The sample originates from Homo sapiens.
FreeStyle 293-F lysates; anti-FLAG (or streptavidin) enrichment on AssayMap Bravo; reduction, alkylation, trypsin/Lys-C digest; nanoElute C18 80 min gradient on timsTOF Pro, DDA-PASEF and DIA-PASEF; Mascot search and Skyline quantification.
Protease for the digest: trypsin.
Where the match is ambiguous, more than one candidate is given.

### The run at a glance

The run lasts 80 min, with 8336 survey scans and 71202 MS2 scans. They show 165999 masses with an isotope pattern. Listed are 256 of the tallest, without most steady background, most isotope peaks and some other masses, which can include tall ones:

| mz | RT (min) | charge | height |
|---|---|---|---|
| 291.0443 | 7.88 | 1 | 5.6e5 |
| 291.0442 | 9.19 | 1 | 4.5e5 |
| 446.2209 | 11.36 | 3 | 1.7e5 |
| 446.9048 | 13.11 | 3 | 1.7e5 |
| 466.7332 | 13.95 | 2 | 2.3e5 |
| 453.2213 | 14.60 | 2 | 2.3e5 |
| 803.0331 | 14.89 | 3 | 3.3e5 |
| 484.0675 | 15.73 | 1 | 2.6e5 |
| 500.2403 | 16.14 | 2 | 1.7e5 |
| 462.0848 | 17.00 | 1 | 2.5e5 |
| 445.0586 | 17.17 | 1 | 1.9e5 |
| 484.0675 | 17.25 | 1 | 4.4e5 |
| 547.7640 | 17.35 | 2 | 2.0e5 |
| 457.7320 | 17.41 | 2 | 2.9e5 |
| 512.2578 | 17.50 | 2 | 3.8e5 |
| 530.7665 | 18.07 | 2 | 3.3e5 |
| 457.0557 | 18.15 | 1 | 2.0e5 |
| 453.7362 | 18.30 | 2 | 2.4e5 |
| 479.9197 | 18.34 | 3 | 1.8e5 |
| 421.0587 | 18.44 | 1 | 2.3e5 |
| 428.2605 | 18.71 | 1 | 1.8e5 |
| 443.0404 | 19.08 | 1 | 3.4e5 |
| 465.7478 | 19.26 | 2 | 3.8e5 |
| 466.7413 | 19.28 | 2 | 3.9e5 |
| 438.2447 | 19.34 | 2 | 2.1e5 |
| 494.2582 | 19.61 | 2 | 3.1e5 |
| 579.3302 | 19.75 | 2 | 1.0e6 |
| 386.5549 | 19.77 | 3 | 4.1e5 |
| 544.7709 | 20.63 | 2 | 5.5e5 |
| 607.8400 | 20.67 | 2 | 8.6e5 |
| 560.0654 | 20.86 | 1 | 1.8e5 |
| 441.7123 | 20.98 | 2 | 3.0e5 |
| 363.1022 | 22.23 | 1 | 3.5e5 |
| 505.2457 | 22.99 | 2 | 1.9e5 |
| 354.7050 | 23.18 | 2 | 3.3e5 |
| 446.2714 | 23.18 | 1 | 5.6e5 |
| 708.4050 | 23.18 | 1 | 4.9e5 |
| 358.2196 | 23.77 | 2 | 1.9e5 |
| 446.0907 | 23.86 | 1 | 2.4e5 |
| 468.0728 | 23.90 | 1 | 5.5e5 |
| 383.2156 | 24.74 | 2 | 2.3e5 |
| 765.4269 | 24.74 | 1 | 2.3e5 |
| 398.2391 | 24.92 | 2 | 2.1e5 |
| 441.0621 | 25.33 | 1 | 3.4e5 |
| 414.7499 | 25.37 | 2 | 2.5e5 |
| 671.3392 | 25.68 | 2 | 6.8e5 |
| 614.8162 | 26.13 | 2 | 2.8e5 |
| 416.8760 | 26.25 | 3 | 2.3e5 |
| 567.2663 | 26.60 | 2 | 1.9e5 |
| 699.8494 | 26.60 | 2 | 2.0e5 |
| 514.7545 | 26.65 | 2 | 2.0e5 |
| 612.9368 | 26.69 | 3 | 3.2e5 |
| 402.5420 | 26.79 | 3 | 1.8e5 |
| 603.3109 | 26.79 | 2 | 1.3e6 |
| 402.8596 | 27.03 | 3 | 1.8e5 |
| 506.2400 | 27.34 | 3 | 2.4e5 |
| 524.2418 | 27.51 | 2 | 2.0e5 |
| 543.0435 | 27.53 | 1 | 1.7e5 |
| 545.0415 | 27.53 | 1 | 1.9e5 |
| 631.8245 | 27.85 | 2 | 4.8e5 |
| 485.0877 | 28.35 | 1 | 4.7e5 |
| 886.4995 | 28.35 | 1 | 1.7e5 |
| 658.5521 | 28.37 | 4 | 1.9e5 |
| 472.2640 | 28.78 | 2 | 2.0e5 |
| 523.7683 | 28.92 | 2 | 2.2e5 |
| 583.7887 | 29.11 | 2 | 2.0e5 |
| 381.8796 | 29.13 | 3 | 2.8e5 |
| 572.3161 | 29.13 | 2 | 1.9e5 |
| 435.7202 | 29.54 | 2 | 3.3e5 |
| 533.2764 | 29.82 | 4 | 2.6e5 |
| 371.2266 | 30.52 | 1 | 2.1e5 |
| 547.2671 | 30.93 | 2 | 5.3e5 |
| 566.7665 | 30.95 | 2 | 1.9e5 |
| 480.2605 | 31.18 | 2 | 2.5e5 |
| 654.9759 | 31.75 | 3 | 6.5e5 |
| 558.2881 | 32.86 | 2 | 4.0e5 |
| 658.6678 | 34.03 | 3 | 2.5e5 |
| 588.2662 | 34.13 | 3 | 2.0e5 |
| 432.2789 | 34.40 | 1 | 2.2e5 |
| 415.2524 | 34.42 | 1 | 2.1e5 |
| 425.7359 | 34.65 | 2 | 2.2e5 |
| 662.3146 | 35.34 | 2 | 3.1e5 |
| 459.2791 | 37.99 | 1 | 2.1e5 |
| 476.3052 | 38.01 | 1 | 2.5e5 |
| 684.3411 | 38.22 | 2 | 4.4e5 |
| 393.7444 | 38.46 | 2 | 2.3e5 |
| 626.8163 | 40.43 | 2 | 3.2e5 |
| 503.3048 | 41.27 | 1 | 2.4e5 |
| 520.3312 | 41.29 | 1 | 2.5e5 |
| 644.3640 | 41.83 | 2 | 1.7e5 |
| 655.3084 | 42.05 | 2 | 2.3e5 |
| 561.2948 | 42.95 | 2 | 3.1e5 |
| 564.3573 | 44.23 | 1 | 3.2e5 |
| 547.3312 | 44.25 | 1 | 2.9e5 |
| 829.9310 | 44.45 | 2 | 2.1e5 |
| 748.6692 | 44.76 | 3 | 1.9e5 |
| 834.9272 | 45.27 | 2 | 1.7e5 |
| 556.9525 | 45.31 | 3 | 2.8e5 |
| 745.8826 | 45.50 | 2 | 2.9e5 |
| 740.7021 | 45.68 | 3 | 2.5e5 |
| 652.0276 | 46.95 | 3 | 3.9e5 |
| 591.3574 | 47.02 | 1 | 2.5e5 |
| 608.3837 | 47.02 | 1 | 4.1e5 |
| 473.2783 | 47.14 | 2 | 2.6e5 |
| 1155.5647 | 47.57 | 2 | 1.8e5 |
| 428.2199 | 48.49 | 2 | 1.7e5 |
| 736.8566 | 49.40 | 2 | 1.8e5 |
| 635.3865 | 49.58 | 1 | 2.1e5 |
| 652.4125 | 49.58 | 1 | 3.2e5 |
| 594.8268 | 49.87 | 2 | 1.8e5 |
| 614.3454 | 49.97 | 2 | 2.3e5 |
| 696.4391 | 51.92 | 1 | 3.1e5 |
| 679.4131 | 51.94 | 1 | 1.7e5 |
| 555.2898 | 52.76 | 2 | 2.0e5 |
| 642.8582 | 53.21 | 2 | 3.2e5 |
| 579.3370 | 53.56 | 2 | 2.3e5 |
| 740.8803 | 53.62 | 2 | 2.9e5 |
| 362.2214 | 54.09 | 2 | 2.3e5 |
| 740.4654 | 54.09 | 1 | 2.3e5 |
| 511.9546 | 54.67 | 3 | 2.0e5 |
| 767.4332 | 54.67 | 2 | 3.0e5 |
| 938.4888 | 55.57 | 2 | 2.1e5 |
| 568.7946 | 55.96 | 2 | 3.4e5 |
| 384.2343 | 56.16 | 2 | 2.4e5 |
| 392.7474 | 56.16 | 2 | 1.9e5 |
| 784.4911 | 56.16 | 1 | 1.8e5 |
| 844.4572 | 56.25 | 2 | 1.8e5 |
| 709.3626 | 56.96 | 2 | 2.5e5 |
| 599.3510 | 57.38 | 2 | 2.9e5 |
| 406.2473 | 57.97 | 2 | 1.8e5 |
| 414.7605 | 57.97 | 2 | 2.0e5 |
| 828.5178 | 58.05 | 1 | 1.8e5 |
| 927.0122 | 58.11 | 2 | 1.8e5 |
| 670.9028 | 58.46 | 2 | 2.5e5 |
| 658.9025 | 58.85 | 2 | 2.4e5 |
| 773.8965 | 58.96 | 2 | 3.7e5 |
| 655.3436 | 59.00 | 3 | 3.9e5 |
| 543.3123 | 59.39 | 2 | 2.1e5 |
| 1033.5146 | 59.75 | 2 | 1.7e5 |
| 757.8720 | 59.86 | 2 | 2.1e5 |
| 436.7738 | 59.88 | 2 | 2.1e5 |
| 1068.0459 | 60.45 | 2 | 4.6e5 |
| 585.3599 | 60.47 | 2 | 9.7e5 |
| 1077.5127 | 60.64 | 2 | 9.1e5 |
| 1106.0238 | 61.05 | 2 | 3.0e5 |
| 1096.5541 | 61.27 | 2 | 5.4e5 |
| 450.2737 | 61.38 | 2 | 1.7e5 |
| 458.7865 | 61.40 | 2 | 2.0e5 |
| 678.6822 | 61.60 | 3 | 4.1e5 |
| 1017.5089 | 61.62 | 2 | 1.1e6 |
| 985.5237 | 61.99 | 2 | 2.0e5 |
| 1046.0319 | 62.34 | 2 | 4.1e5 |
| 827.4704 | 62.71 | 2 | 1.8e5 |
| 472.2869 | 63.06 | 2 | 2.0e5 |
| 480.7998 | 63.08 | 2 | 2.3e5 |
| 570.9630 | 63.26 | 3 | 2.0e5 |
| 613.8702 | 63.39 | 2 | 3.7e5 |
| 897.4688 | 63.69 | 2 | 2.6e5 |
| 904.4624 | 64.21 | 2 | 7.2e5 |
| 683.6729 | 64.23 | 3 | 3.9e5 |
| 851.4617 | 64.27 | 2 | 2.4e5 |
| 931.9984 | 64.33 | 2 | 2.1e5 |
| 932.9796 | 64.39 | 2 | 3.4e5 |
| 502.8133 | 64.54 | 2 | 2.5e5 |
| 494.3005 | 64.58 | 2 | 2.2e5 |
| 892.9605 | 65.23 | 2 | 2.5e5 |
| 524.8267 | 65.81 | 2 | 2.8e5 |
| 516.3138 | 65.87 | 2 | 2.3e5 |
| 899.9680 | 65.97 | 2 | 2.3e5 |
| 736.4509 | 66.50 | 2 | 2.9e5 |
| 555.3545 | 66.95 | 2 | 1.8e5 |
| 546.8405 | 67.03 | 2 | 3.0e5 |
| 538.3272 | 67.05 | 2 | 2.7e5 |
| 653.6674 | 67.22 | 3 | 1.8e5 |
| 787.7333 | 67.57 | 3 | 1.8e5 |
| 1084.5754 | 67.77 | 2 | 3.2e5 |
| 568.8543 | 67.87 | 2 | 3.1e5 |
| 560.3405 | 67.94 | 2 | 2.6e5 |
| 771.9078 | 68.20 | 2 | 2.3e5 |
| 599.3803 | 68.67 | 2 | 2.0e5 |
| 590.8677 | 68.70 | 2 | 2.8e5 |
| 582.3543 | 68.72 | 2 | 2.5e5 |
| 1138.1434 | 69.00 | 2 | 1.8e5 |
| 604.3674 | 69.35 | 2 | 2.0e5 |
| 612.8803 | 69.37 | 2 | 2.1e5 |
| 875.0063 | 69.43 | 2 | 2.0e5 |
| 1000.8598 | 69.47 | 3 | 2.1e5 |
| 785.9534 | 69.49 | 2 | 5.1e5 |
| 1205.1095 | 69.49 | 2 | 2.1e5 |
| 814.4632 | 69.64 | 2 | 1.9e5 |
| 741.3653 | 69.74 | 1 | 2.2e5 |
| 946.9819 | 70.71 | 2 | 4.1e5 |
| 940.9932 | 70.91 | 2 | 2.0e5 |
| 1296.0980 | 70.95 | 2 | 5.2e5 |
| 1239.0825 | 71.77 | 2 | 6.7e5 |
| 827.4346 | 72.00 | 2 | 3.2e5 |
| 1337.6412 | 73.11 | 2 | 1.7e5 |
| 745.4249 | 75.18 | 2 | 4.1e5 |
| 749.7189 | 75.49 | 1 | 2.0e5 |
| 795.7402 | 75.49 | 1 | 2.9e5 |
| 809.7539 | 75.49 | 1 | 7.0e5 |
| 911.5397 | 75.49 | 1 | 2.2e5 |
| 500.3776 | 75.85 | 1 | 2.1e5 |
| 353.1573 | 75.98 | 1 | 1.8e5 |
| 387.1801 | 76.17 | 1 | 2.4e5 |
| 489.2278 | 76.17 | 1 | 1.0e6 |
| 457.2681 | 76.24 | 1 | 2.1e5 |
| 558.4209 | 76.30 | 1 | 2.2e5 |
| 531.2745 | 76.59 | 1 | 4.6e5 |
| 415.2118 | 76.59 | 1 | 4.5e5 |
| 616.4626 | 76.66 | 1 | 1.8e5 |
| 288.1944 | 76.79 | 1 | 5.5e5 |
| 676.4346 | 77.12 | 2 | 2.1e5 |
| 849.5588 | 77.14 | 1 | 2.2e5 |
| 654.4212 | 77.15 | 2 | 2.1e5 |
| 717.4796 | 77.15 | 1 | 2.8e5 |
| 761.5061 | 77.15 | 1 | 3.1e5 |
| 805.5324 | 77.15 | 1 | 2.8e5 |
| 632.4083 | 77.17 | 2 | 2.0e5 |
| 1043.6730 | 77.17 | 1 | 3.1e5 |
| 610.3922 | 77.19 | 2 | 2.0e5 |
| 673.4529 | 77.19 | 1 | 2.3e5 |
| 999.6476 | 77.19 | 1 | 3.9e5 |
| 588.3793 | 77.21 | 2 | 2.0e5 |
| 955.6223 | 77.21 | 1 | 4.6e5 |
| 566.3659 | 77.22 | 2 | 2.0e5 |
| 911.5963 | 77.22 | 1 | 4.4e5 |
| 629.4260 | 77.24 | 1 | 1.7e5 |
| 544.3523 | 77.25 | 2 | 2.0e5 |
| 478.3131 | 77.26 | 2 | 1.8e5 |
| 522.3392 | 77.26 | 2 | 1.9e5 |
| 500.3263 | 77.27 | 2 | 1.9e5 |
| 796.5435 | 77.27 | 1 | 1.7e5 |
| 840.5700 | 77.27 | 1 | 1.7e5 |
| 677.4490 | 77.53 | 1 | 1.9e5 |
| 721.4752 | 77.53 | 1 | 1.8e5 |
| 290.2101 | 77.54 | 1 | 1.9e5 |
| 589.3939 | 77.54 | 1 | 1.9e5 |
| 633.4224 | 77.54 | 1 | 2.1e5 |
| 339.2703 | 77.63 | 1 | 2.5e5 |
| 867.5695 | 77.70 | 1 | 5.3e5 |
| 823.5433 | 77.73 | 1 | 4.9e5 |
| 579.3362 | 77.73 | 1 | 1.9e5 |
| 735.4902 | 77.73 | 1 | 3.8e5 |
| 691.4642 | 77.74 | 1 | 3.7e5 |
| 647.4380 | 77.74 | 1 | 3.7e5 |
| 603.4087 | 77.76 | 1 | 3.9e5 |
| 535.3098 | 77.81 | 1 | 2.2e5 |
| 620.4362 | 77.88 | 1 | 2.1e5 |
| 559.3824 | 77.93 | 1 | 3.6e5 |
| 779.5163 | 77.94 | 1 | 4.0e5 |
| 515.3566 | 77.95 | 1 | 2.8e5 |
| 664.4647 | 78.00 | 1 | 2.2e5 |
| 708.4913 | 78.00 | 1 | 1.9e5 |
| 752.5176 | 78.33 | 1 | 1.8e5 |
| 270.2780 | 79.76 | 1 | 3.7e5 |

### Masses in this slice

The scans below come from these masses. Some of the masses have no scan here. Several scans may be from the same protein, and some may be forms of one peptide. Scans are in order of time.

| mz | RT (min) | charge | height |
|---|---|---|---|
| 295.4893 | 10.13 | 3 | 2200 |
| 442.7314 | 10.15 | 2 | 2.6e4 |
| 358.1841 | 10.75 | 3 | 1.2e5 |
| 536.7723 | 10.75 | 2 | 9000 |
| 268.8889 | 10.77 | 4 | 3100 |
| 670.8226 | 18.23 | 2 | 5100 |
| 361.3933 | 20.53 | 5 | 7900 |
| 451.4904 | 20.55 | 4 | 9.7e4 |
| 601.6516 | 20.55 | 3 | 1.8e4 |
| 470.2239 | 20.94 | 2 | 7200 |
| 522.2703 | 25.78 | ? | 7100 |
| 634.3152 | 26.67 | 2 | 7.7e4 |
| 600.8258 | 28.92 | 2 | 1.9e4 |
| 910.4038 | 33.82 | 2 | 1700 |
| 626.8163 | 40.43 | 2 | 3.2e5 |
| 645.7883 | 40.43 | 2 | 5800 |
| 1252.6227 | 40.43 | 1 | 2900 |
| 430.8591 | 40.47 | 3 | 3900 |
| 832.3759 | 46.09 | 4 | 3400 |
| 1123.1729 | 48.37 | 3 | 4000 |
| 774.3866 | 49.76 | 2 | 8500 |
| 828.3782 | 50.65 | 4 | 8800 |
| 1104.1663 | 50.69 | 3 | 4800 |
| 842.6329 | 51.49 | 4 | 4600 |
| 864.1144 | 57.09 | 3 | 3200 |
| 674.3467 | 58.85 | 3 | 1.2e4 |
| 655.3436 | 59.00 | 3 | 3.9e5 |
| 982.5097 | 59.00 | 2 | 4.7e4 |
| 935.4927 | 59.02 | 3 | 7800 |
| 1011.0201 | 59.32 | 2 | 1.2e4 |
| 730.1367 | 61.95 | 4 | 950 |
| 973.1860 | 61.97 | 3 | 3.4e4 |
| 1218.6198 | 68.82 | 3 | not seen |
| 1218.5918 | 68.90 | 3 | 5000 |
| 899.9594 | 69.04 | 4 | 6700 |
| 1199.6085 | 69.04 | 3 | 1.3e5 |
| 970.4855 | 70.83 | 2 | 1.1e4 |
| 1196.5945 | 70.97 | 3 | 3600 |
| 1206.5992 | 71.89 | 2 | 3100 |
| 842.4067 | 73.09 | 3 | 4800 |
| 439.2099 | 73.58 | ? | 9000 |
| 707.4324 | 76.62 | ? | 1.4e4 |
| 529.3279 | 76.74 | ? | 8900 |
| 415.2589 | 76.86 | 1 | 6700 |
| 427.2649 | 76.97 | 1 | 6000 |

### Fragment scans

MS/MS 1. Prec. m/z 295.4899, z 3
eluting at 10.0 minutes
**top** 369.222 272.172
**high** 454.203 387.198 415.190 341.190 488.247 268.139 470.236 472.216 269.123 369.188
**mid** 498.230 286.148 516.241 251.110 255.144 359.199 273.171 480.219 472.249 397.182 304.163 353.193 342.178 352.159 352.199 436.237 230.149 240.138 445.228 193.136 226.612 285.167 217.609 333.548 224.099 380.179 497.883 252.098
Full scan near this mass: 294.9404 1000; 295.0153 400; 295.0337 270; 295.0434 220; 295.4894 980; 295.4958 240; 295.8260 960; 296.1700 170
Peak labels: 369.222 is y3, 272.172 is y2, 387.198 is a3, 415.190 is b3, 488.247 is a4, 268.139 is b2-H2O, 269.123 is b2-NH3, 498.230 is b4-H2O, 286.148 is b2, 516.241 is b4, 255.144 is y2-NH3, 397.182 is b3-H2O, 352.199 is y3-NH3
Peptide call: ERETPPR
Probability correct: 90%
Close rivals: -

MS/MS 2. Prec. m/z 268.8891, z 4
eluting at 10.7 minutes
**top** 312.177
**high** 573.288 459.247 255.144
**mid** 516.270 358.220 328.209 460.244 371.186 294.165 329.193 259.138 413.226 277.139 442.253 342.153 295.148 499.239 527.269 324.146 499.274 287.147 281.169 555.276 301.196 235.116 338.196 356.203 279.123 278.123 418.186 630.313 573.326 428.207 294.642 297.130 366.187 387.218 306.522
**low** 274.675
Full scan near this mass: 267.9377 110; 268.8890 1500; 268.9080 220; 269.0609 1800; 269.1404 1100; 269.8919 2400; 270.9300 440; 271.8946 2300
Peak labels: 312.177 is y2, 573.288 is y5, 459.247 is y3, 255.144 is b2-NH3, 516.270 is y4, 294.165 is y2-H2O, 329.193 is b3, 342.153 is GFH internal, 295.148 is y2-NH3, 499.239 is y4-NH3, 287.147 is y5^2, 301.196 is a3, 356.203 is R[+28.0313]GGG internal, 630.313 is y6
Peptide call: SR[+28.0313]GGGGGGFHR
Probability correct: 85%
Close rivals: -

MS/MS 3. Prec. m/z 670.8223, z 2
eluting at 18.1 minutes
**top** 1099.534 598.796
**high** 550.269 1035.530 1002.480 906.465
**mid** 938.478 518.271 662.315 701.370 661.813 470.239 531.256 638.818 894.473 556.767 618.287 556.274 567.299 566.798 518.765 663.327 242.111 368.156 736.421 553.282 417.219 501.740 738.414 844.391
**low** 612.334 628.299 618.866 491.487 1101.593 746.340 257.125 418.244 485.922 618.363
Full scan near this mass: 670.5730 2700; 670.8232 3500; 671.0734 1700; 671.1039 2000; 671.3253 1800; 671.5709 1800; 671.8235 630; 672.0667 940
Peak labels: 1099.534 is y10, 598.796 is y11^2, 550.269 is y10^2, 1035.530 is y10-CH4SO, 1002.480 is y9, 938.478 is y9-CH4SO, 518.271 is y10-CH4SO^2, 662.315 is p-NH3^2, 701.370 is y6, 661.813 is p-H2O^2, 531.256 is y4, 638.818 is p-CH4SO^2, 567.299 is y11-CH4SO^2+i, 566.798 is y11-CH4SO^2, 242.111 is b2, 417.219 is y3, 501.740 is y9^2
Peptide call: [+57.0215]-SPPPGM[+15.9949]GLNQNR
Probability correct: 80%
Close rivals: -

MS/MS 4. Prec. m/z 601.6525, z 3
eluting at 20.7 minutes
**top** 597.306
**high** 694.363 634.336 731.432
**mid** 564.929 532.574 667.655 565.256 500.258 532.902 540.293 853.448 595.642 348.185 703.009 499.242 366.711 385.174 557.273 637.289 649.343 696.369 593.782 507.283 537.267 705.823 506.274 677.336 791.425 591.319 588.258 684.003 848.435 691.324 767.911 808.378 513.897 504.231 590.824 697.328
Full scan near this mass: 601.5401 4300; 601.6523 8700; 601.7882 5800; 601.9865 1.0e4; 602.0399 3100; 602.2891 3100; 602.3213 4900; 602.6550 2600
Peak labels: 634.336 is y12^2, 731.432 is y6, 540.293 is y10^2, 853.448 is y18^2, 595.642 is p-H2O^3, 649.343 is b15^2, 506.274 is y4, 767.911 is y15^2, 590.824 is y11^2
Peptide call: PGGGPGLSTPGGHPKPPHR
Probability correct: 90%
Close rivals: -

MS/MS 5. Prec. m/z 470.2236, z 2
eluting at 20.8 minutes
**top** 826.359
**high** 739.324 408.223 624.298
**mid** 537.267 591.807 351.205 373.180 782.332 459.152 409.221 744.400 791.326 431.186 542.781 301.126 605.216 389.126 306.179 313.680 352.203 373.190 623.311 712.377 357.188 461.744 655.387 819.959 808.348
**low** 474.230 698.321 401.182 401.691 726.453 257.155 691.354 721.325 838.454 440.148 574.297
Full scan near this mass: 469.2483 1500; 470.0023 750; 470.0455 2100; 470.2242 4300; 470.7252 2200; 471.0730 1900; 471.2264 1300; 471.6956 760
Peak labels: 826.359 is y7, 739.324 is y6, 624.298 is y5, 537.267 is y4, 351.205 is y3, 808.348 is y7-H2O
Peptide call: ISDSE[+57.0215]GFK
Probability correct: 60%
Close rivals: ISDSEGFK[+57.0215], probability 5%
Too few site-determining ions to place the modification firmly.

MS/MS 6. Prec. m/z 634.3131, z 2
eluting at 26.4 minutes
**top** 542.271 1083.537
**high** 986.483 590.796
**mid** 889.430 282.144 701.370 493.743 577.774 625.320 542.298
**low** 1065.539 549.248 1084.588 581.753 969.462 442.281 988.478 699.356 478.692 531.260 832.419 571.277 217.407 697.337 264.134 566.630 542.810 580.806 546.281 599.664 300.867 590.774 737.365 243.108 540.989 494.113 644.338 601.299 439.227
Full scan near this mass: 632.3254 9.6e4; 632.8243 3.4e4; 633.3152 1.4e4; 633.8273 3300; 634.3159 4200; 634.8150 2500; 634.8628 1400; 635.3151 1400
Peak labels: 542.271 is y10^2, 1083.537 is y10, 986.483 is y9, 590.796 is y11^2, 889.430 is y8, 282.144 is b3, 701.370 is y6, 493.743 is y9^2, 549.248 is b6-H2O, 969.462 is y9-NH3, 531.260 is y4, 832.419 is y7, 264.134 is b3-H2O, 737.365 is b8, 243.108 is NQ internal
Peptide call: SPPPGMGLNQNR
Probability correct: 99%
Close rivals: -

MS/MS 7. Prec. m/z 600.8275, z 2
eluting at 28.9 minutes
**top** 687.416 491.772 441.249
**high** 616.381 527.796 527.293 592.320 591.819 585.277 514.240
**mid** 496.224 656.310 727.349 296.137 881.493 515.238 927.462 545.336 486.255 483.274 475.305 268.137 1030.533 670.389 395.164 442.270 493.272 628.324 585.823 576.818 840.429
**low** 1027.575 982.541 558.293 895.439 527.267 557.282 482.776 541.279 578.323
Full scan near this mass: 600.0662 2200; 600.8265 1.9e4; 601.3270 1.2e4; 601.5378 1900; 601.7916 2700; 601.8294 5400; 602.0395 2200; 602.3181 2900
Peak labels: 687.416 is y7, 491.772 is y9^2, 441.249 is y8^2, 616.381 is y6, 527.796 is y10^2+i, 527.293 is y10^2, 592.320 is p-NH3^2, 591.819 is p-H2O^2, 585.277 is b5, 514.240 is b4, 496.224 is b4-H2O, 656.310 is b6, 727.349 is b7, 881.493 is y8, 927.462 is b9, 545.336 is y5, 670.389 is y7-NH3, 840.429 is b8, 982.541 is y9, 557.282 is a5, 482.776 is y9-H2O^2
Peptide call: FATH[+57.0215]AAALSVR
Probability correct: 90%
Close rivals: -

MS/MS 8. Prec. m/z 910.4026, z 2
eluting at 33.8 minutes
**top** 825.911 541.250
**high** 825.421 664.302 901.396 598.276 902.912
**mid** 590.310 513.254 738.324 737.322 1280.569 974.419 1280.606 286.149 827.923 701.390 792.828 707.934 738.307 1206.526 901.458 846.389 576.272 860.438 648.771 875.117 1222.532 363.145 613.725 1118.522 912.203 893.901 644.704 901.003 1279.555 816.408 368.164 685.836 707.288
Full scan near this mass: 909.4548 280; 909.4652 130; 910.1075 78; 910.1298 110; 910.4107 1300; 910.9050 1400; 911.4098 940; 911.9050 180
Peak labels: 541.250 is b4, 664.302 is y5-H2O, 901.396 is p-H2O^2, 598.276 is b5, 513.254 is a4, 737.322 is y11^2, 974.419 is y7, 286.149 is y2-NH3, 846.389 is b7, 1222.532 is y9, 1279.555 is y10, 707.288 is b11-NH3^2
Peptide call: FAQH[+57.0215]GTFEYEYSQR
Probability correct: 35%
Close rivals: -

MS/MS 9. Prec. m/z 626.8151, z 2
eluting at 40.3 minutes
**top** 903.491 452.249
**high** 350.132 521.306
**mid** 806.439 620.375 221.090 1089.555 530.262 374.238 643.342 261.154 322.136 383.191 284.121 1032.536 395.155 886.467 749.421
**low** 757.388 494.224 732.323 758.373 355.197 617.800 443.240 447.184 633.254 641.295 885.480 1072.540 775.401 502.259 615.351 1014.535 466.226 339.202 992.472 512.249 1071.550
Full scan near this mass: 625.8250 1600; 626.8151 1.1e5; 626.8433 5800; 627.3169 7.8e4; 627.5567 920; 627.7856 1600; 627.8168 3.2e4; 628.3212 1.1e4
Peak labels: 903.491 is y8, 452.249 is y8^2, 350.132 is b3, 521.306 is y4, 806.439 is y7, 620.375 is y5, 221.090 is b2, 1089.555 is y10, 530.262 is PGEVF internal, 374.238 is y3, 643.342 is PGEVFI internal, 261.154 is y2, 322.136 is a3, 383.191 is PGEV internal, 284.121 is GEP internal, 1032.536 is y9, 886.467 is y8-NH3, 749.421 is y6, 732.323 is b7, 617.800 is p-H2O^2, 443.240 is y8-H2O^2, 447.184 is b4, 633.254 is b6, 885.480 is y8-H2O, 1072.540 is y10-NH3, 1014.535 is y9-H2O, 992.472 is b9, 1071.550 is y10-H2O
Peptide call: YGEPGEVFINK
Probability correct: 99%
Close rivals: -

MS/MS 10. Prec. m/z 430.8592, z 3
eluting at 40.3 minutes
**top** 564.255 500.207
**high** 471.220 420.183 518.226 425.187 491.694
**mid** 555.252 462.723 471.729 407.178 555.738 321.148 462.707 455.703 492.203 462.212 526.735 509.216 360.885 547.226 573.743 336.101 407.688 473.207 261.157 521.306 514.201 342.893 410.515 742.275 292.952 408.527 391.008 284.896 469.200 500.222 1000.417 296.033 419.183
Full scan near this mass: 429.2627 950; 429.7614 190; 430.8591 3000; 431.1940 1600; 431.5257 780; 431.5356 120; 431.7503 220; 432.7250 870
Peak labels: 564.255 is y10^2, 471.220 is y8^2, 425.187 is p-NH3^3, 555.252 is y10-H2O^2, 555.738 is y10-NH3^2, 462.707 is y8-NH3^2, 462.212 is y8-H2O^2, 526.735 is y9-H2O^2, 261.157 is y2, 521.306 is y4
Peptide call: YGEPGEVFINK with a calcium ion in place of two protons (+37.947 Da); the site is not settled
Probability correct: 35%
Close rivals: -

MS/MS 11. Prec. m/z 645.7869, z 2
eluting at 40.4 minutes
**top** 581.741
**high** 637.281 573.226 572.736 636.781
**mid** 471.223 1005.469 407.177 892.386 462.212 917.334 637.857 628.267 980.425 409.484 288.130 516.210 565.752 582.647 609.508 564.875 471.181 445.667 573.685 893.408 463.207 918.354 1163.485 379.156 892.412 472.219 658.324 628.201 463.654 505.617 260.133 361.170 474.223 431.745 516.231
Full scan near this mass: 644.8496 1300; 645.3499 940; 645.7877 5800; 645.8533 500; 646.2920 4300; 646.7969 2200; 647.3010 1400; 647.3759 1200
Peak labels: 637.281 is p-NH3^2, 636.781 is p-H2O^2, 471.223 is y8^2, 462.212 is y8-H2O^2, 917.334 is b8
Peptide call: YGEPGEVFINK with a calcium ion in place of two protons (+37.947 Da); the site is not settled
Probability correct: 40%
Close rivals: -

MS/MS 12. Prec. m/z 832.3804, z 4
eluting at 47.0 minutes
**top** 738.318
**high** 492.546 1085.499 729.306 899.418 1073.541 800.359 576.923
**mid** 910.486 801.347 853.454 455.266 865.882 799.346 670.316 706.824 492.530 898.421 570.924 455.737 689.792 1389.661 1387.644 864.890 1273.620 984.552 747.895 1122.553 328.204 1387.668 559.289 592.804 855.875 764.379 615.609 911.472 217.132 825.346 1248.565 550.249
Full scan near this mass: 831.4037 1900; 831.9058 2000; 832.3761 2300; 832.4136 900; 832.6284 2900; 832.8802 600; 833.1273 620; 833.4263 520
Peak labels: 1073.541 is b12, 910.486 is b11, 853.454 is b10, 455.266 is b4, 1273.620 is b14, 1387.668 is b15, 217.132 is a2
Peptide call: FPPLGGGGGIGYEANPGVPPATMSGSM[+15.9949]M[+15.9949]GSDMVR
Probability correct: 15%
Close rivals: FPPLGGGGGIGYEANPGVPPATMSGSMM[+15.9949]GSDM[+15.9949]VR, probability 10%; FPPLGGGGGIGYEANPGVPPATM[+15.9949]SGSMM[+15.9949]GSDMVR, probability 10%; FPPLGGGGGIGYEANPGVPPATMSGSM[+15.9949]MGSDM[+15.9949]VR, probability 10%
Too few site-determining ions to place the modification firmly.

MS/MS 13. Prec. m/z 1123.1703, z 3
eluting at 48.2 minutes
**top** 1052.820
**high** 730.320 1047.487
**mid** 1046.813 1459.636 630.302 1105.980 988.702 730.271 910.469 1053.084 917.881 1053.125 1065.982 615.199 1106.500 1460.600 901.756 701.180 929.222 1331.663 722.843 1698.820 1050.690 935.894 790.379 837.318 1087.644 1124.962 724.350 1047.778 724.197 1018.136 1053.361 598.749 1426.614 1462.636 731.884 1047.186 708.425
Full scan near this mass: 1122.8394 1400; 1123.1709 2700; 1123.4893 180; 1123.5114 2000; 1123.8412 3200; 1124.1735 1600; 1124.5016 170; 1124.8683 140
Peak labels: none made
Peptide call: none found

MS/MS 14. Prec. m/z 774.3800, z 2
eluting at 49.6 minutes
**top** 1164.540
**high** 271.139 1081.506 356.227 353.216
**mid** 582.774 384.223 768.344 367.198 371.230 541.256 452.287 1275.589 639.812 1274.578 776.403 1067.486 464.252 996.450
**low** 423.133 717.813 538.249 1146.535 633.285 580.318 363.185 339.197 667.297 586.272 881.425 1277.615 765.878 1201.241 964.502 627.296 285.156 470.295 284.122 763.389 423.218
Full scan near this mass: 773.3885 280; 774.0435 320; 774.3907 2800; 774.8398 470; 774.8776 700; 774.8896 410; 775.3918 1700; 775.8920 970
Peak labels: 1164.540 is y10, 271.139 is b3, 356.227 is a4, 582.774 is y10^2, 384.223 is b4, 768.344 is y6, 367.198 is b4-NH3, 1067.486 is y9, 464.252 is b5-NH3, 996.450 is y8, 538.249 is y4, 1146.535 is y10-H2O, 667.297 is y5, 881.425 is y7, 1277.615 is y11, 765.878 is p-NH3^2, 627.296 is PADITE internal, 285.156 is GNL internal, 284.122 is PAD internal, 763.389 is b8-NH3, 423.218 is y3
Peptide call: VGNLPADITEDEFK
Probability correct: 99%
Close rivals: -

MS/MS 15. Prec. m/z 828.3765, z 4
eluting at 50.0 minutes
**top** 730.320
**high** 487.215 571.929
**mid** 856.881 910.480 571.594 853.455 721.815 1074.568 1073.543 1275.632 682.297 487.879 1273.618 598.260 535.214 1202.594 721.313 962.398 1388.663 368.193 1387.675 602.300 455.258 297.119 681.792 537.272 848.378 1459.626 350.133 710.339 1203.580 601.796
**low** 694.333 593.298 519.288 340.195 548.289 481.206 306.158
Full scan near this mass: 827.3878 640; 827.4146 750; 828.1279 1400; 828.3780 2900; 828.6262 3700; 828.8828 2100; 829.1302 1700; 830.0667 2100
Peak labels: 910.480 is b11, 853.455 is b10, 1073.543 is b12, 1273.618 is b14, 535.214 is y10-NH3^2, 1202.594 is b13, 1387.675 is b15, 455.258 is b4
Peptide call: FPPLGGGGGIGYEANPGVPPATMSGSM[+15.9949]MGSDMVR
Probability correct: 20%
Close rivals: FPPLGGGGGIGYEANPGVPPATMSGSMM[+15.9949]GSDMVR, probability 15%; FPPLGGGGGIGYEANPGVPPATM[+15.9949]SGSMMGSDMVR, probability 15%; FPPLGGGGGIGYEANPGVPPATMSGSMMGSDM[+15.9949]VR, probability 10%
Too few site-determining ions to place the modification firmly.

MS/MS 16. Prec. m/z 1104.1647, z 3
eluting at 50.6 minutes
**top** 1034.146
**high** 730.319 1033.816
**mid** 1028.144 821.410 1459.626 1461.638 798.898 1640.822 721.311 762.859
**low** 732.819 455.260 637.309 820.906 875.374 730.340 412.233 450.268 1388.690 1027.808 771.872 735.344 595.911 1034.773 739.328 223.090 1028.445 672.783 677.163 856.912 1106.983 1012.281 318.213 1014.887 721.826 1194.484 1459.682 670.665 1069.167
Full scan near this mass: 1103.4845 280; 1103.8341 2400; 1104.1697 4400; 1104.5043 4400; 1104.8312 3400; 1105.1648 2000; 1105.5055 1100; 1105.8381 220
Peak labels: 1640.822 is b18, 455.260 is b4
Peptide call: FPPLGGGGGIGYEANPGVPPATM[+15.9949]SGSMMGSDMVR
Probability correct: 20%
Close rivals: FPPLGGGGGIGYEANPGVPPATMSGSMM[+15.9949]GSDMVR, probability 15%; FPPLGGGGGIGYEANPGVPPATMSGSM[+15.9949]MGSDMVR, probability 15%; FPPLGGGGGIGYEANPGVPPATMSGSMMGSDM[+15.9949]VR, probability 5%
Too few site-determining ions to place the modification firmly.

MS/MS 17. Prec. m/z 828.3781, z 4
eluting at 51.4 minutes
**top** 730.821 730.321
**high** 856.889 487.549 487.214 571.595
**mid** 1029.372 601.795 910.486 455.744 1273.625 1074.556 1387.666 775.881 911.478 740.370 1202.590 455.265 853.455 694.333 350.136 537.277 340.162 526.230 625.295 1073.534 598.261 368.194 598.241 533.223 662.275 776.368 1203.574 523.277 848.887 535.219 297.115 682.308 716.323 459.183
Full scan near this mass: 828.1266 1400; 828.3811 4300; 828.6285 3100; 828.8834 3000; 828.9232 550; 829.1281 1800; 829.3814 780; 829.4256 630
Peak labels: 910.486 is b11, 1273.625 is b14, 1387.666 is b15, 740.370 is b9, 1202.590 is b13, 455.265 is b4, 853.455 is b10, 1073.534 is b12, 535.219 is y10-NH3^2
Peptide call: FPPLGGGGGIGYEANPGVPPATMSGSMM[+15.9949]GSDMVR
Probability correct: 15%
Close rivals: FPPLGGGGGIGYEANPGVPPATMSGSM[+15.9949]MGSDMVR, probability 15%; FPPLGGGGGIGYEANPGVPPATM[+15.9949]SGSMMGSDMVR, probability 15%; FPPLGGGGGIGYEANPGVPPATMSGSMMGSDM[+15.9949]VR, probability 10%
Too few site-determining ions to place the modification firmly.

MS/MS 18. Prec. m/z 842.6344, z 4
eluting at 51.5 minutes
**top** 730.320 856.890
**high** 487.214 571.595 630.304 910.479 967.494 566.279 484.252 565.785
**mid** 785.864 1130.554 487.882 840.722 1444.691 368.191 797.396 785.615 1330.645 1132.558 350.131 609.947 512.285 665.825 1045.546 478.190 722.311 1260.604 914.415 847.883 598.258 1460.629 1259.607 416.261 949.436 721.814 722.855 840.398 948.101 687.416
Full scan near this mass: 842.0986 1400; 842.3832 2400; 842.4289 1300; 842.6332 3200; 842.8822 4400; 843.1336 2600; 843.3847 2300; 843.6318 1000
Peak labels: 910.479 is b10, 967.494 is b11, 1130.554 is b12, 1444.691 is b15, 797.396 is b9, 1330.645 is b14, 512.285 is b4, 1260.604 is b13+i, 1259.607 is b13
Peptide call: [+57.0215]-FPPLGGGGGIGYEANPGVPPATMSGSMM[+15.9949]GSDMVR
Probability correct: 10%
Close rivals: [+57.0215]-FPPLGGGGGIGYEANPGVPPATMSGSM[+15.9949]MGSDMVR, probability 10%; [+57.0215]-FPPLGGGGGIGYEANPGVPPATM[+15.9949]SGSMMGSDMVR, probability 5%; [+57.0215]-FPPLGGGGGIGYEANPGVPPATMSGSMMGSDM[+15.9949]VR, probability 5%
Too few site-determining ions to place the modification firmly.

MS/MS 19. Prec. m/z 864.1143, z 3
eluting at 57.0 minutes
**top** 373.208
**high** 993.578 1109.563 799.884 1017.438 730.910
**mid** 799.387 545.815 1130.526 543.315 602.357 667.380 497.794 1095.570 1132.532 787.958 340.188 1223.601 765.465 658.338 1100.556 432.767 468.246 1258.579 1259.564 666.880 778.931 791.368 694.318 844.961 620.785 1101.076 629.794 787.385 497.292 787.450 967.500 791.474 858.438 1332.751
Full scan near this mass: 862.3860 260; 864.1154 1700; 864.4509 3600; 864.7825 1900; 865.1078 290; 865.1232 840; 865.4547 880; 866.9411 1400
Peak labels: 373.208 is y3, 993.578 is b9, 1109.563 is b20^2, 799.884 is y14^2+i, 1017.438 is y9, 730.910 is b13^2, 799.387 is y14^2, 545.815 is b10^2, 1130.526 is y10, 543.315 is y5, 602.357 is b11^2, 787.958 is b14^2+i, 340.188 is EPL internal, 765.465 is b7, 658.338 is y6, 1100.556 is b20-H2O^2, 432.767 is b8^2, 468.246 is PLEQ internal, 1258.579 is y11, 666.880 is b12^2, 778.931 is b14-NH3^2, 694.318 is y12^2, 844.961 is b15^2, 620.785 is y11-H2O^2, 629.794 is y11^2, 787.385 is y7, 497.292 is b9^2, 787.450 is b14^2, 858.438 is p-NH3^3, 1332.751 is b12
Peptide call: TTPRPVIVEPLEQLDDEDGLPEK
Probability correct: 99%
Close rivals: -

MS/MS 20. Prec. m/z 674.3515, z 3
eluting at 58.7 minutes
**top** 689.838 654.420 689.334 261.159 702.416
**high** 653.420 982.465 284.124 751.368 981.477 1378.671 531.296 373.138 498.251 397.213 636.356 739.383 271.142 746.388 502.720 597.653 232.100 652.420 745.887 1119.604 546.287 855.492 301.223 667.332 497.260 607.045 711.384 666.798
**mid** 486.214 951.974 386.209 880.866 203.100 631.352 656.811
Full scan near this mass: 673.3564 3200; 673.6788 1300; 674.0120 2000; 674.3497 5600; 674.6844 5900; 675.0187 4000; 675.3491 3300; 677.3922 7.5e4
Peak labels: 689.838 is y11^2+i, 689.334 is y11^2, 261.159 is b2, 284.124 is PAD internal, 751.368 is y5, 981.477 is y7, 531.296 is b5, 397.213 is LPAD internal, 636.356 is y4, 271.142 is VGN internal, 746.388 is y12^2+i, 745.887 is y12^2
Peptide call: LFVGNLPADITEDE[+57.0215]FKR
Probability correct: 25%
Close rivals: LFVGNLPADITEDEFK[+57.0215]R, probability 10%
Too few site-determining ions to place the modification firmly.

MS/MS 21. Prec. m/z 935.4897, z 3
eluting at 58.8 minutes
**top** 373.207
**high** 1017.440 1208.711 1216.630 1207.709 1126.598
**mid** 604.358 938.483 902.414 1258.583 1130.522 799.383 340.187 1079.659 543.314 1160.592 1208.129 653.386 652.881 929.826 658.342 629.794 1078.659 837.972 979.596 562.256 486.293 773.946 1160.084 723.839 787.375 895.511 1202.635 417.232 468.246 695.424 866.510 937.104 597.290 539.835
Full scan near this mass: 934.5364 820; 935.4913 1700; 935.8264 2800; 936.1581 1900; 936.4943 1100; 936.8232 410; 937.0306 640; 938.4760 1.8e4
Relative to scan 19, the neutral mass is about 214.13 Da heavier. Shared peaks include that scan's y5, y6, y7, y9, y10, y11, y11^2 and y14^2. Shifted by that mass, divided by the ion's charge: that scan's b7 to 979.596 (b9 here), b8^2 to 539.835 (b10^2 here), b9 to 1207.709 (b11 here), b9^2 to 604.358 (b11^2 here), b10^2 to 652.881 (b12^2 here).
Peak labels: 373.207 is y3, 1017.440 is y9, 1208.711 is b11+i, 1216.630 is b22^2, 1207.709 is b11, 604.358 is b11^2, 902.414 is y8, 1258.583 is y11, 1130.522 is y10, 799.383 is y14^2, 340.187 is EPL internal, 1079.659 is b10+i, 543.314 is y5, 1160.592 is b21^2+i, 1208.129 is b22-NH3^2, 653.386 is b12^2+i, 652.881 is b12^2, 929.826 is p-NH3^3, 658.342 is y6, 629.794 is y11^2, 1078.659 is b10, 837.972 is b15^2, 979.596 is b9, 486.293 is y4, 773.946 is b14^2, 1160.084 is b21^2, 787.375 is y7, 417.232 is b4, 468.246 is PLEQ internal, 866.510 is b8, 539.835 is b10^2
Peptide call: LTTTPRPVIVEPLEQLDDEDGLPEK
Probability correct: 99%
Close rivals: -

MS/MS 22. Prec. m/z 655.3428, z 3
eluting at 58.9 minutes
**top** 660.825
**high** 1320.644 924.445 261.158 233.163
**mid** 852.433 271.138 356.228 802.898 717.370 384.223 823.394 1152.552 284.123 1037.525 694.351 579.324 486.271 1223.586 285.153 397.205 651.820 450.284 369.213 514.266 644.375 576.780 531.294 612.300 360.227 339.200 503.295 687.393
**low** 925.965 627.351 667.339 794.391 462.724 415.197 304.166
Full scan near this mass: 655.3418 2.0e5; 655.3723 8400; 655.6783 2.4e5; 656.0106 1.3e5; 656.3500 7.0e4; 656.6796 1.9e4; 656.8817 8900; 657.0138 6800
Peak labels: 660.825 is y11^2, 1320.644 is y11, 924.445 is y7, 261.158 is b2, 233.163 is a2, 852.433 is y15^2, 271.138 is VGN internal, 802.898 is y14^2, 717.370 is y12^2, 384.223 is VGNL internal, 823.394 is y6, 1152.552 is y9, 284.123 is PAD internal, 1037.525 is y8, 694.351 is y5, 579.324 is y4, 1223.586 is y10, 285.153 is GNL internal, 397.205 is LPAD internal, 651.820 is y11-H2O^2, 450.284 is y3, 514.266 is b5-NH3, 644.375 is b6, 576.780 is y9^2, 531.294 is b5, 612.300 is y10^2, 360.227 is b3, 503.295 is a5, 925.965 is y16^2, 627.351 is b6-NH3, 794.391 is y14-NH3^2, 462.724 is y7^2, 304.166 is FVG internal
Peptide call: LFVGNLPADITEDEFKR
Probability correct: 99%
Close rivals: -

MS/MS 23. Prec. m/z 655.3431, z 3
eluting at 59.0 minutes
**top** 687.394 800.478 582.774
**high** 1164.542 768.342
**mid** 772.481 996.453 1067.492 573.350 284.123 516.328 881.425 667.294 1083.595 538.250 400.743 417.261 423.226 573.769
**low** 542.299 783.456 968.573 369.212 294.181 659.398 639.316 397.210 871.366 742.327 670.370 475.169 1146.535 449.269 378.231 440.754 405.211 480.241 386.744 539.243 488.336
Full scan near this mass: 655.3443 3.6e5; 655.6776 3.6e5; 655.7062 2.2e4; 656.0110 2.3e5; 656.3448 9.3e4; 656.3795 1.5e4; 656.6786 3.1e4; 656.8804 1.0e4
Relative to scan 14, the neutral mass is about 416.26 Da heavier. The peaks in common include that scan's y4, y5, y6, y7, y8, y9, y10 and y10^2. Moved by the same mass: that scan's b3 to 687.394 (b6 here), b4 to 800.478 (b7 here).
Peak labels: 687.394 is b6, 800.478 is b7, 582.774 is y10^2, 1164.542 is y10, 768.342 is y6, 772.481 is a7, 996.453 is y8, 1067.492 is y9, 573.350 is b5, 284.123 is PAD internal, 516.328 is b4, 881.425 is y7, 667.294 is y5, 1083.595 is b10, 538.250 is y4, 400.743 is b7^2, 417.261 is b3, 423.226 is y3, 573.769 is y10-H2O^2, 542.299 is b10^2, 783.456 is b7-NH3, 968.573 is b9, 294.181 is y2, 659.398 is a6, 639.316 is y11^2, 397.210 is LPAD internal, 670.370 is b6-NH3, 475.169 is TEDE internal, 1146.535 is y10-H2O, 449.269 is b8^2, 440.754 is b8-NH3^2, 405.211 is y3-H2O, 488.336 is a4
Peptide call: RLFVGNLPADITEDEFK
Probability correct: 99%
Close rivals: -

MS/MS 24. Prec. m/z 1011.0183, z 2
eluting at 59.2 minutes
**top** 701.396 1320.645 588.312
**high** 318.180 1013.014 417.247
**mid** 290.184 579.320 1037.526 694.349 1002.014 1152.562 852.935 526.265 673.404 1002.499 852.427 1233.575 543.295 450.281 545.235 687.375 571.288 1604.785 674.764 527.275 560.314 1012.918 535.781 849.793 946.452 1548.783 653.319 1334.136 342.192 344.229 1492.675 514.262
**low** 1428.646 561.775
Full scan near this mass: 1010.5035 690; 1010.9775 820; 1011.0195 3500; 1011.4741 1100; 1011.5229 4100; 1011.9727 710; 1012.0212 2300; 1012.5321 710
Relative to scan 22, the neutral mass is about 57.02 Da heavier. The peaks in common include that scan's y3, y4, y5, y8, y9, y11 and y15^2. Shifted by that mass: scan 22's b2 to 318.180, b3 to 417.247, b5 to 588.312, b6 to 701.396.
Peak labels: 701.396 is b6, 1320.645 is y11, 588.312 is b5, 318.180 is b2, 417.247 is b3, 290.184 is a2, 579.320 is y4, 1037.526 is y8, 694.349 is y5, 1002.014 is p-H2O^2, 1152.562 is y9, 852.935 is y15^2+i, 673.404 is a6, 1002.499 is p-NH3^2, 852.427 is y15^2, 450.281 is y3, 571.288 is b5-NH3, 1604.785 is y14, 560.314 is a5
Peptide call: [+57.0215]-LFVGNLPADITEDEFKR
Probability correct: 75%
Close rivals: -

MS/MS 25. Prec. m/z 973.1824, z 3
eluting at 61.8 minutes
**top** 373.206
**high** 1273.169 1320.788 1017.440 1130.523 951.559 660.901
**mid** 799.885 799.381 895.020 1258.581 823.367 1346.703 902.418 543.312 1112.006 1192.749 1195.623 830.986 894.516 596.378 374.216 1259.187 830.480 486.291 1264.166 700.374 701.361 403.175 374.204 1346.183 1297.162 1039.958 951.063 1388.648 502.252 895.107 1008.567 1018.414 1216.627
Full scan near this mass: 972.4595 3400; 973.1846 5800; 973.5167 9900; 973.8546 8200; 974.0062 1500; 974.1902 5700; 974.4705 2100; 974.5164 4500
Against scan 21, the neutral mass is about 113.08 Da heavier. The peaks in common include that scan's y3, y4, y5, y8, y9, y10, y11 and y14^2. Moved by the same mass, divided by the ion's charge: scan 21's b10^2 to 596.378 (b11^2 here), b11 to 1320.788 (b12 here), b11^2 to 660.901 (b12^2 here), b14^2 to 830.480 (b15^2 here), b15^2 to 894.516 (b16^2 here).
Peak labels: 373.206 is y3, 1273.169 is b23^2, 1320.788 is b12, 1017.440 is y9, 1130.523 is y10, 660.901 is b12^2, 799.885 is y14^2+i, 799.381 is y14^2, 895.020 is b16^2+i, 1258.581 is y11, 902.418 is y8, 543.312 is y5, 830.986 is b15^2+i, 894.516 is b16^2, 596.378 is b11^2, 830.480 is b15^2, 486.291 is y4, 1264.166 is b23-H2O^2, 1346.183 is y24^2, 951.063 is b17^2, 1008.567 is b18^2, 1216.627 is b22^2
Peptide call: LLTTTPRPVIVEPLEQLDDEDGLPEK
Probability correct: 90%
Close rivals: -

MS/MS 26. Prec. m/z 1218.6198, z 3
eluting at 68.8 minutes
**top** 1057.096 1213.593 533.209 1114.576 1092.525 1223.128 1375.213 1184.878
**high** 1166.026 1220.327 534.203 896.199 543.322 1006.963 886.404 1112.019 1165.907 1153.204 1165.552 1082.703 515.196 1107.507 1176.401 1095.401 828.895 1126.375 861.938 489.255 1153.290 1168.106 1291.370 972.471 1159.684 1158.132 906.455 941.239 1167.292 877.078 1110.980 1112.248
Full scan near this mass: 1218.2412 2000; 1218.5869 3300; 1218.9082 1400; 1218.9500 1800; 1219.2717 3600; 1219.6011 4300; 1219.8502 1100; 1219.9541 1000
Peak labels: 533.209 is b5, 1223.128 is y21^2, 543.322 is y5, 515.196 is b5-H2O, 906.455 is b8
Peptide call: C[+57.0215]SEGVFLLTTTPRPVIVEPLEQLDD[+57.0215]EDGLPEK
Probability correct: 5%
Close rivals: C[+57.0215]SEGVFLLTTTPRPVIVEPLEQLDDED[+57.0215]GLPEK, probability 5%; C[+57.0215]SEGVFLLTTTPRPVIVEPLEQLDDE[+57.0215]DGLPEK, probability 5%; C[+57.0215]SEGVFLLTTTPRPVIVEPLEQLD[+57.0215]DEDGLPEK, probability 5%
Too few site-determining ions to place the modification firmly.

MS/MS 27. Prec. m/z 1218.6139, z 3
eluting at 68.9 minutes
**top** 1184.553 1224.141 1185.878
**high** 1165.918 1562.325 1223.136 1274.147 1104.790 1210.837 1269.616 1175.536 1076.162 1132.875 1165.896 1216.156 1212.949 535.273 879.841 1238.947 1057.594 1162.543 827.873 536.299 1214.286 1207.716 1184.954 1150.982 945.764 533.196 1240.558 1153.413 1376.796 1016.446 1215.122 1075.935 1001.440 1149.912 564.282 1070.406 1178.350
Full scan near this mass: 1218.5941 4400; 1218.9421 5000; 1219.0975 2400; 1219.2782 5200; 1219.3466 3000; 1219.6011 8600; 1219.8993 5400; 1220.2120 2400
Peak labels: none made
Peptide call: no confident match

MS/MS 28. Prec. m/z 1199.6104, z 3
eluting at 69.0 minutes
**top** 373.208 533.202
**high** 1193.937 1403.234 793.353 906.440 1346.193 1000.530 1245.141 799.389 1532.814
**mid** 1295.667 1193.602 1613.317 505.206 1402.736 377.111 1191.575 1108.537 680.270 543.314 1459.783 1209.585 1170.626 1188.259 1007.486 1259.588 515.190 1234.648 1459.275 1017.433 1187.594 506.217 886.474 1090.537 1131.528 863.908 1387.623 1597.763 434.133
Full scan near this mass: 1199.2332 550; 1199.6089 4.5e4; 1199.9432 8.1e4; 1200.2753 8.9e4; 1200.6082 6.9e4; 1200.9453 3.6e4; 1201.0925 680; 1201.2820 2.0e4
Relative to scan 25, this peptide measures about 679.28 Da heavier. Shared peaks include scan 25's y3, y5, y9, y14^2 and y24^2. Shifted by that mass, divided by the ion's charge: that scan's b12^2 to 1000.530 (b18^2 here).
Peak labels: 373.208 is y3, 533.202 is b5, 1193.937 is p-NH3^3, 1403.234 is y25^2+i, 793.353 is b7, 906.440 is b8, 1346.193 is y24^2, 1000.530 is b18^2, 1245.141 is y22^2, 799.389 is y14^2, 1532.814 is y27^2, 1295.667 is y23^2, 1193.602 is p-H2O^3, 505.206 is a5, 1402.736 is y25^2, 377.111 is b3, 1191.575 is b11-H2O, 1108.537 is b10, 680.270 is b6, 543.314 is y5, 1459.783 is y26^2+i, 1209.585 is b11, 1007.486 is b9, 515.190 is b5-H2O, 1459.275 is y26^2, 1017.433 is y9, 886.474 is b16^2, 1090.537 is b10-H2O, 863.908 is y15^2, 1387.623 is y12, 1597.763 is y14, 434.133 is b4
Peptide call: C[+57.0215]SEGVFLLTTTPRPVIVEPLEQLDDEDGLPEK
Probability correct: 99%
Close rivals: -

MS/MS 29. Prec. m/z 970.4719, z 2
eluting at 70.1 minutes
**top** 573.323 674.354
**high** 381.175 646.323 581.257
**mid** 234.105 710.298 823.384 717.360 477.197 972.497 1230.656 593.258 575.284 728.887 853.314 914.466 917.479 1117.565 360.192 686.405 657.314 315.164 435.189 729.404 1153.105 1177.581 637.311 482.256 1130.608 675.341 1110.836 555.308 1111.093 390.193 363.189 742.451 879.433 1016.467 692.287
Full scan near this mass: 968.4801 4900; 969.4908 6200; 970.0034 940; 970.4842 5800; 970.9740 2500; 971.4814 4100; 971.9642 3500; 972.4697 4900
Peak labels: 674.354 is b6, 381.175 is y3, 581.257 is y5, 234.105 is y2, 710.298 is y6, 823.384 is y7, 477.197 is EEAF internal, 1230.656 is b11, 575.284 is b5, 1117.565 is b10, 360.192 is PYV internal, 657.314 is b6-NH3, 315.164 is b3, 435.189 is y4-NH3, 692.287 is y6-H2O
Peptide call: NLSPYVSNELLEEAFSQ
Probability correct: 99%
Close rivals: -

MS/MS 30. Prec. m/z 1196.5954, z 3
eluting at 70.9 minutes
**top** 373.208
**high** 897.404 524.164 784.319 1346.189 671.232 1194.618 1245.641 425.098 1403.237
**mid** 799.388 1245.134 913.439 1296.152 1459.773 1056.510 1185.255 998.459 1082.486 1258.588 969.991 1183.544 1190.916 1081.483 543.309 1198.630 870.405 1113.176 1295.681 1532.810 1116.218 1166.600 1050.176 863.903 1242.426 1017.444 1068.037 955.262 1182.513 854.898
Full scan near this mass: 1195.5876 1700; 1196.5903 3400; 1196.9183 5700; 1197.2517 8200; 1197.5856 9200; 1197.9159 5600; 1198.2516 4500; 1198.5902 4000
Compared with scan 28, the neutral mass is about 9.05 Da lighter. Recurring here: scan 28's y5, y9, y14^2, y15^2, y22^2, y23^2, y24^2 and y27^2. Shifted by that mass: scan 28's b4 to 425.098, b5 to 524.164, b6 to 671.232, b7 to 784.319, b8 to 897.404.
Peak labels: 373.208 is y3, 897.404 is b8, 524.164 is b5, 784.319 is b7, 1346.189 is y24^2, 671.232 is b6, 1194.618 is y21^2, 1245.641 is y22^2+i, 425.098 is b4, 799.388 is y14^2, 1245.134 is y22^2, 913.439 is y16^2, 998.459 is b9, 1082.486 is b10-H2O+i, 1258.588 is y11, 969.991 is y17^2, 1190.916 is p-NH3^3, 1081.483 is b10-H2O, 543.309 is y5, 1295.681 is y23^2, 1532.810 is y27^2, 863.903 is y15^2, 1017.444 is y9, 1068.037 is y19^2, 1182.513 is b11-H2O, 854.898 is y15-H2O^2
Peptide call: C[+47.9847]SEGVFLLTTTPRPVIVEPLEQLDDEDGLPEK
Probability correct: 85%
Close rivals: -

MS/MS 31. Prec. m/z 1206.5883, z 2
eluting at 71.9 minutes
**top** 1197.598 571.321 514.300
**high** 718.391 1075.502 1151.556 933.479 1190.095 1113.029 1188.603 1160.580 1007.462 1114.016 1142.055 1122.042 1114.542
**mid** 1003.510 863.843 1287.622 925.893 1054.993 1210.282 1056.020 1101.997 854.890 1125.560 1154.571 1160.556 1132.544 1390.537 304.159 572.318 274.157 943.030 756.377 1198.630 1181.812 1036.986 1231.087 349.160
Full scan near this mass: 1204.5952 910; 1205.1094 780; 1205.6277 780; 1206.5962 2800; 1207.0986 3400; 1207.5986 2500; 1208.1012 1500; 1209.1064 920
Peak labels: 1197.598 is p-H2O^2, 571.321 is y5, 514.300 is y4, 718.391 is y6, 933.479 is y8, 1114.542 is y19^2, 1003.510 is b9, 1154.571 is y20-NH3^2, 1132.544 is b10, 304.159 is y2
Peptide call: SPYVSNELLEEAFSQFGPIER
Probability correct: 75%
Close rivals: -

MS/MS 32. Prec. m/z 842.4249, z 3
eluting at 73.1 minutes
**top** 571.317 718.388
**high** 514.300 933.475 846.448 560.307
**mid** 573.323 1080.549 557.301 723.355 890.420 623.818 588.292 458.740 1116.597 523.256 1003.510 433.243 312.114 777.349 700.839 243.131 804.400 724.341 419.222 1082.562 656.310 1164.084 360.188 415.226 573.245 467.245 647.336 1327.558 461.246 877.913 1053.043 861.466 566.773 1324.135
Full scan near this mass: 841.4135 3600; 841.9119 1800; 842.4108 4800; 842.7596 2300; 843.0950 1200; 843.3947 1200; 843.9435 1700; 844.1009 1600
Peak labels: 571.317 is y5, 718.388 is y6, 514.300 is y4, 933.475 is y8, 846.448 is y7, 560.307 is b5, 1080.549 is y9, 890.420 is b8, 1116.597 is b10, 1003.510 is b9, 433.243 is a4, 467.245 is y8^2, 647.336 is b6, 461.246 is b4
Peptide call: LSPYVSNELLEEAFSQFGPIER
Probability correct: 99%
Close rivals: -

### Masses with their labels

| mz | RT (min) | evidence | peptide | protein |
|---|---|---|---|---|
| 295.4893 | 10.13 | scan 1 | ERETPPR | SFPQ |
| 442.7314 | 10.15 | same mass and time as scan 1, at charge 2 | ERETPPR | SFPQ |
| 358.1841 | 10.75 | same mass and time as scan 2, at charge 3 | SR[+28.0313]GGGGGGFHR | SFPQ |
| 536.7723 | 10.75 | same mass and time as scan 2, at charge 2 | SR[+28.0313]GGGGGGFHR | SFPQ |
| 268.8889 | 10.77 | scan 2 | SR[+28.0313]GGGGGGFHR | SFPQ |
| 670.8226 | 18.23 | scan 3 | [+57.0215]-SPPPGM[+15.9949]GLNQNR (uncertain) | SFPQ, if the peptide is right |
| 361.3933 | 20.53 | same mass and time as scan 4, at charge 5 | PGGGPGLSTPGGHPKPPHR | SFPQ |
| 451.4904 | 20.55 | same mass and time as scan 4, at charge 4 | PGGGPGLSTPGGHPKPPHR | SFPQ |
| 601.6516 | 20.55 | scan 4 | PGGGPGLSTPGGHPKPPHR | SFPQ |
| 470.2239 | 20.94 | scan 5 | ISDSE[+57.0215]GFK (uncertain) | SFPQ, if the peptide is right |
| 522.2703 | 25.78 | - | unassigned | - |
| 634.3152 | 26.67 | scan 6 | SPPPGMGLNQNR | SFPQ |
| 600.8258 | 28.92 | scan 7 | FATH[+57.0215]AAALSVR | SFPQ |
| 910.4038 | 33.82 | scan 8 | FAQH[+57.0215]GTFEYEYSQR (only a guess) | SFPQ, if the peptide is right |
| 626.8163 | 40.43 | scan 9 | YGEPGEVFINK | SFPQ |
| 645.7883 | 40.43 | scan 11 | YGEPGEVFINK with a calcium ion in place of two protons (+37.947 Da) (unlocalised) (only a guess) | SFPQ, if the peptide is right |
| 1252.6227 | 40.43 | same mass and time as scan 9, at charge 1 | YGEPGEVFINK | SFPQ |
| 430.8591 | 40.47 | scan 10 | YGEPGEVFINK, carrying a calcium ion in place of two protons (+37.947 Da) at an undetermined site (only a guess) | SFPQ, if the peptide is right |
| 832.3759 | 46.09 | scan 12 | FPPLGGGGGIGYEANPGVPPATMSGSM[+15.9949]M[+15.9949]GSDMVR (only a guess) | a variant or close relative of SFPQ, if the peptide is right |
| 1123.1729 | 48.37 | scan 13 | unassigned | - |
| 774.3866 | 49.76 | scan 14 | VGNLPADITEDEFK | SFPQ |
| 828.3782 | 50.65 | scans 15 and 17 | FPPLGGGGGIGYEANPGVPPATMSGSM[+15.9949]MGSDMVR (only a guess) | a variant or close relative of SFPQ, if the peptide is right |
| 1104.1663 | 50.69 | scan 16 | FPPLGGGGGIGYEANPGVPPATM[+15.9949]SGSMMGSDMVR (only a guess) | a variant or close relative of SFPQ, if the peptide is right |
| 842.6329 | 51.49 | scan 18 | [+57.0215]-FPPLGGGGGIGYEANPGVPPATMSGSMM[+15.9949]GSDMVR (only a guess) | a variant or close relative of SFPQ, if the peptide is right |
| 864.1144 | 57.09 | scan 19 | TTPRPVIVEPLEQLDDEDGLPEK | SFPQ |
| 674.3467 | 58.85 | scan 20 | LFVGNLPADITEDE[+57.0215]FKR (only a guess) | SFPQ, if the peptide is right |
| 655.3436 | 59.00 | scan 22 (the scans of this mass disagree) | LFVGNLPADITEDEFKR | SFPQ |
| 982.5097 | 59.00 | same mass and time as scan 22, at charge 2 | LFVGNLPADITEDEFKR | SFPQ |
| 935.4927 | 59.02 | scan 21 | LTTTPRPVIVEPLEQLDDEDGLPEK | SFPQ |
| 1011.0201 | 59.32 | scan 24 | [+57.0215]-LFVGNLPADITEDEFKR (uncertain) | SFPQ, if the peptide is right |
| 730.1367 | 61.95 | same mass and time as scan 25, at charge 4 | LLTTTPRPVIVEPLEQLDDEDGLPEK | SFPQ |
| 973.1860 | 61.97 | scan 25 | LLTTTPRPVIVEPLEQLDDEDGLPEK | SFPQ |
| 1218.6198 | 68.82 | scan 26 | C[+57.0215]SEGVFLLTTTPRPVIVEPLEQLDD[+57.0215]EDGLPEK (only a guess) | SFPQ, if the peptide is right |
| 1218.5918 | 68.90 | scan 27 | unassigned | - |
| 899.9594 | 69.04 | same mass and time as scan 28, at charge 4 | C[+57.0215]SEGVFLLTTTPRPVIVEPLEQLDDEDGLPEK | SFPQ |
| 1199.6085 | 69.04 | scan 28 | C[+57.0215]SEGVFLLTTTPRPVIVEPLEQLDDEDGLPEK | SFPQ |
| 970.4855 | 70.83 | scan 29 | NLSPYVSNELLEEAFSQ | SFPQ |
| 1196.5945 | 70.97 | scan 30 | C[+47.9847]SEGVFLLTTTPRPVIVEPLEQLDDEDGLPEK | SFPQ |
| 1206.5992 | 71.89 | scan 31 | SPYVSNELLEEAFSQFGPIER (uncertain) | SFPQ, if the peptide is right |
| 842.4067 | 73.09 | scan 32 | LSPYVSNELLEEAFSQFGPIER | SFPQ |
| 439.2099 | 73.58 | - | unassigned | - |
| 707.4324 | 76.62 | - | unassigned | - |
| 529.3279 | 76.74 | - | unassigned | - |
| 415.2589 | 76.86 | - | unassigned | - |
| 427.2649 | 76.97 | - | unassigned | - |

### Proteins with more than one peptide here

- Scans 1, 2, 4, 6, 7, 9, 14, 19, 21, 22, 23, 25, 28, 29, 30 and 32: 15 peptides of Splicing factor, proline- and glutamine-rich (SFPQ, P23246). These scans cover residues 8-18, 33-44, 218-236, 298-315, 320-330, 366-399, 431-462 and 473-479 of its 707 residues. Scans 3, 5, 8, 10, 11, 12, 15, 16, 17, 18, 20, 24, 26 and 31 may belong here too.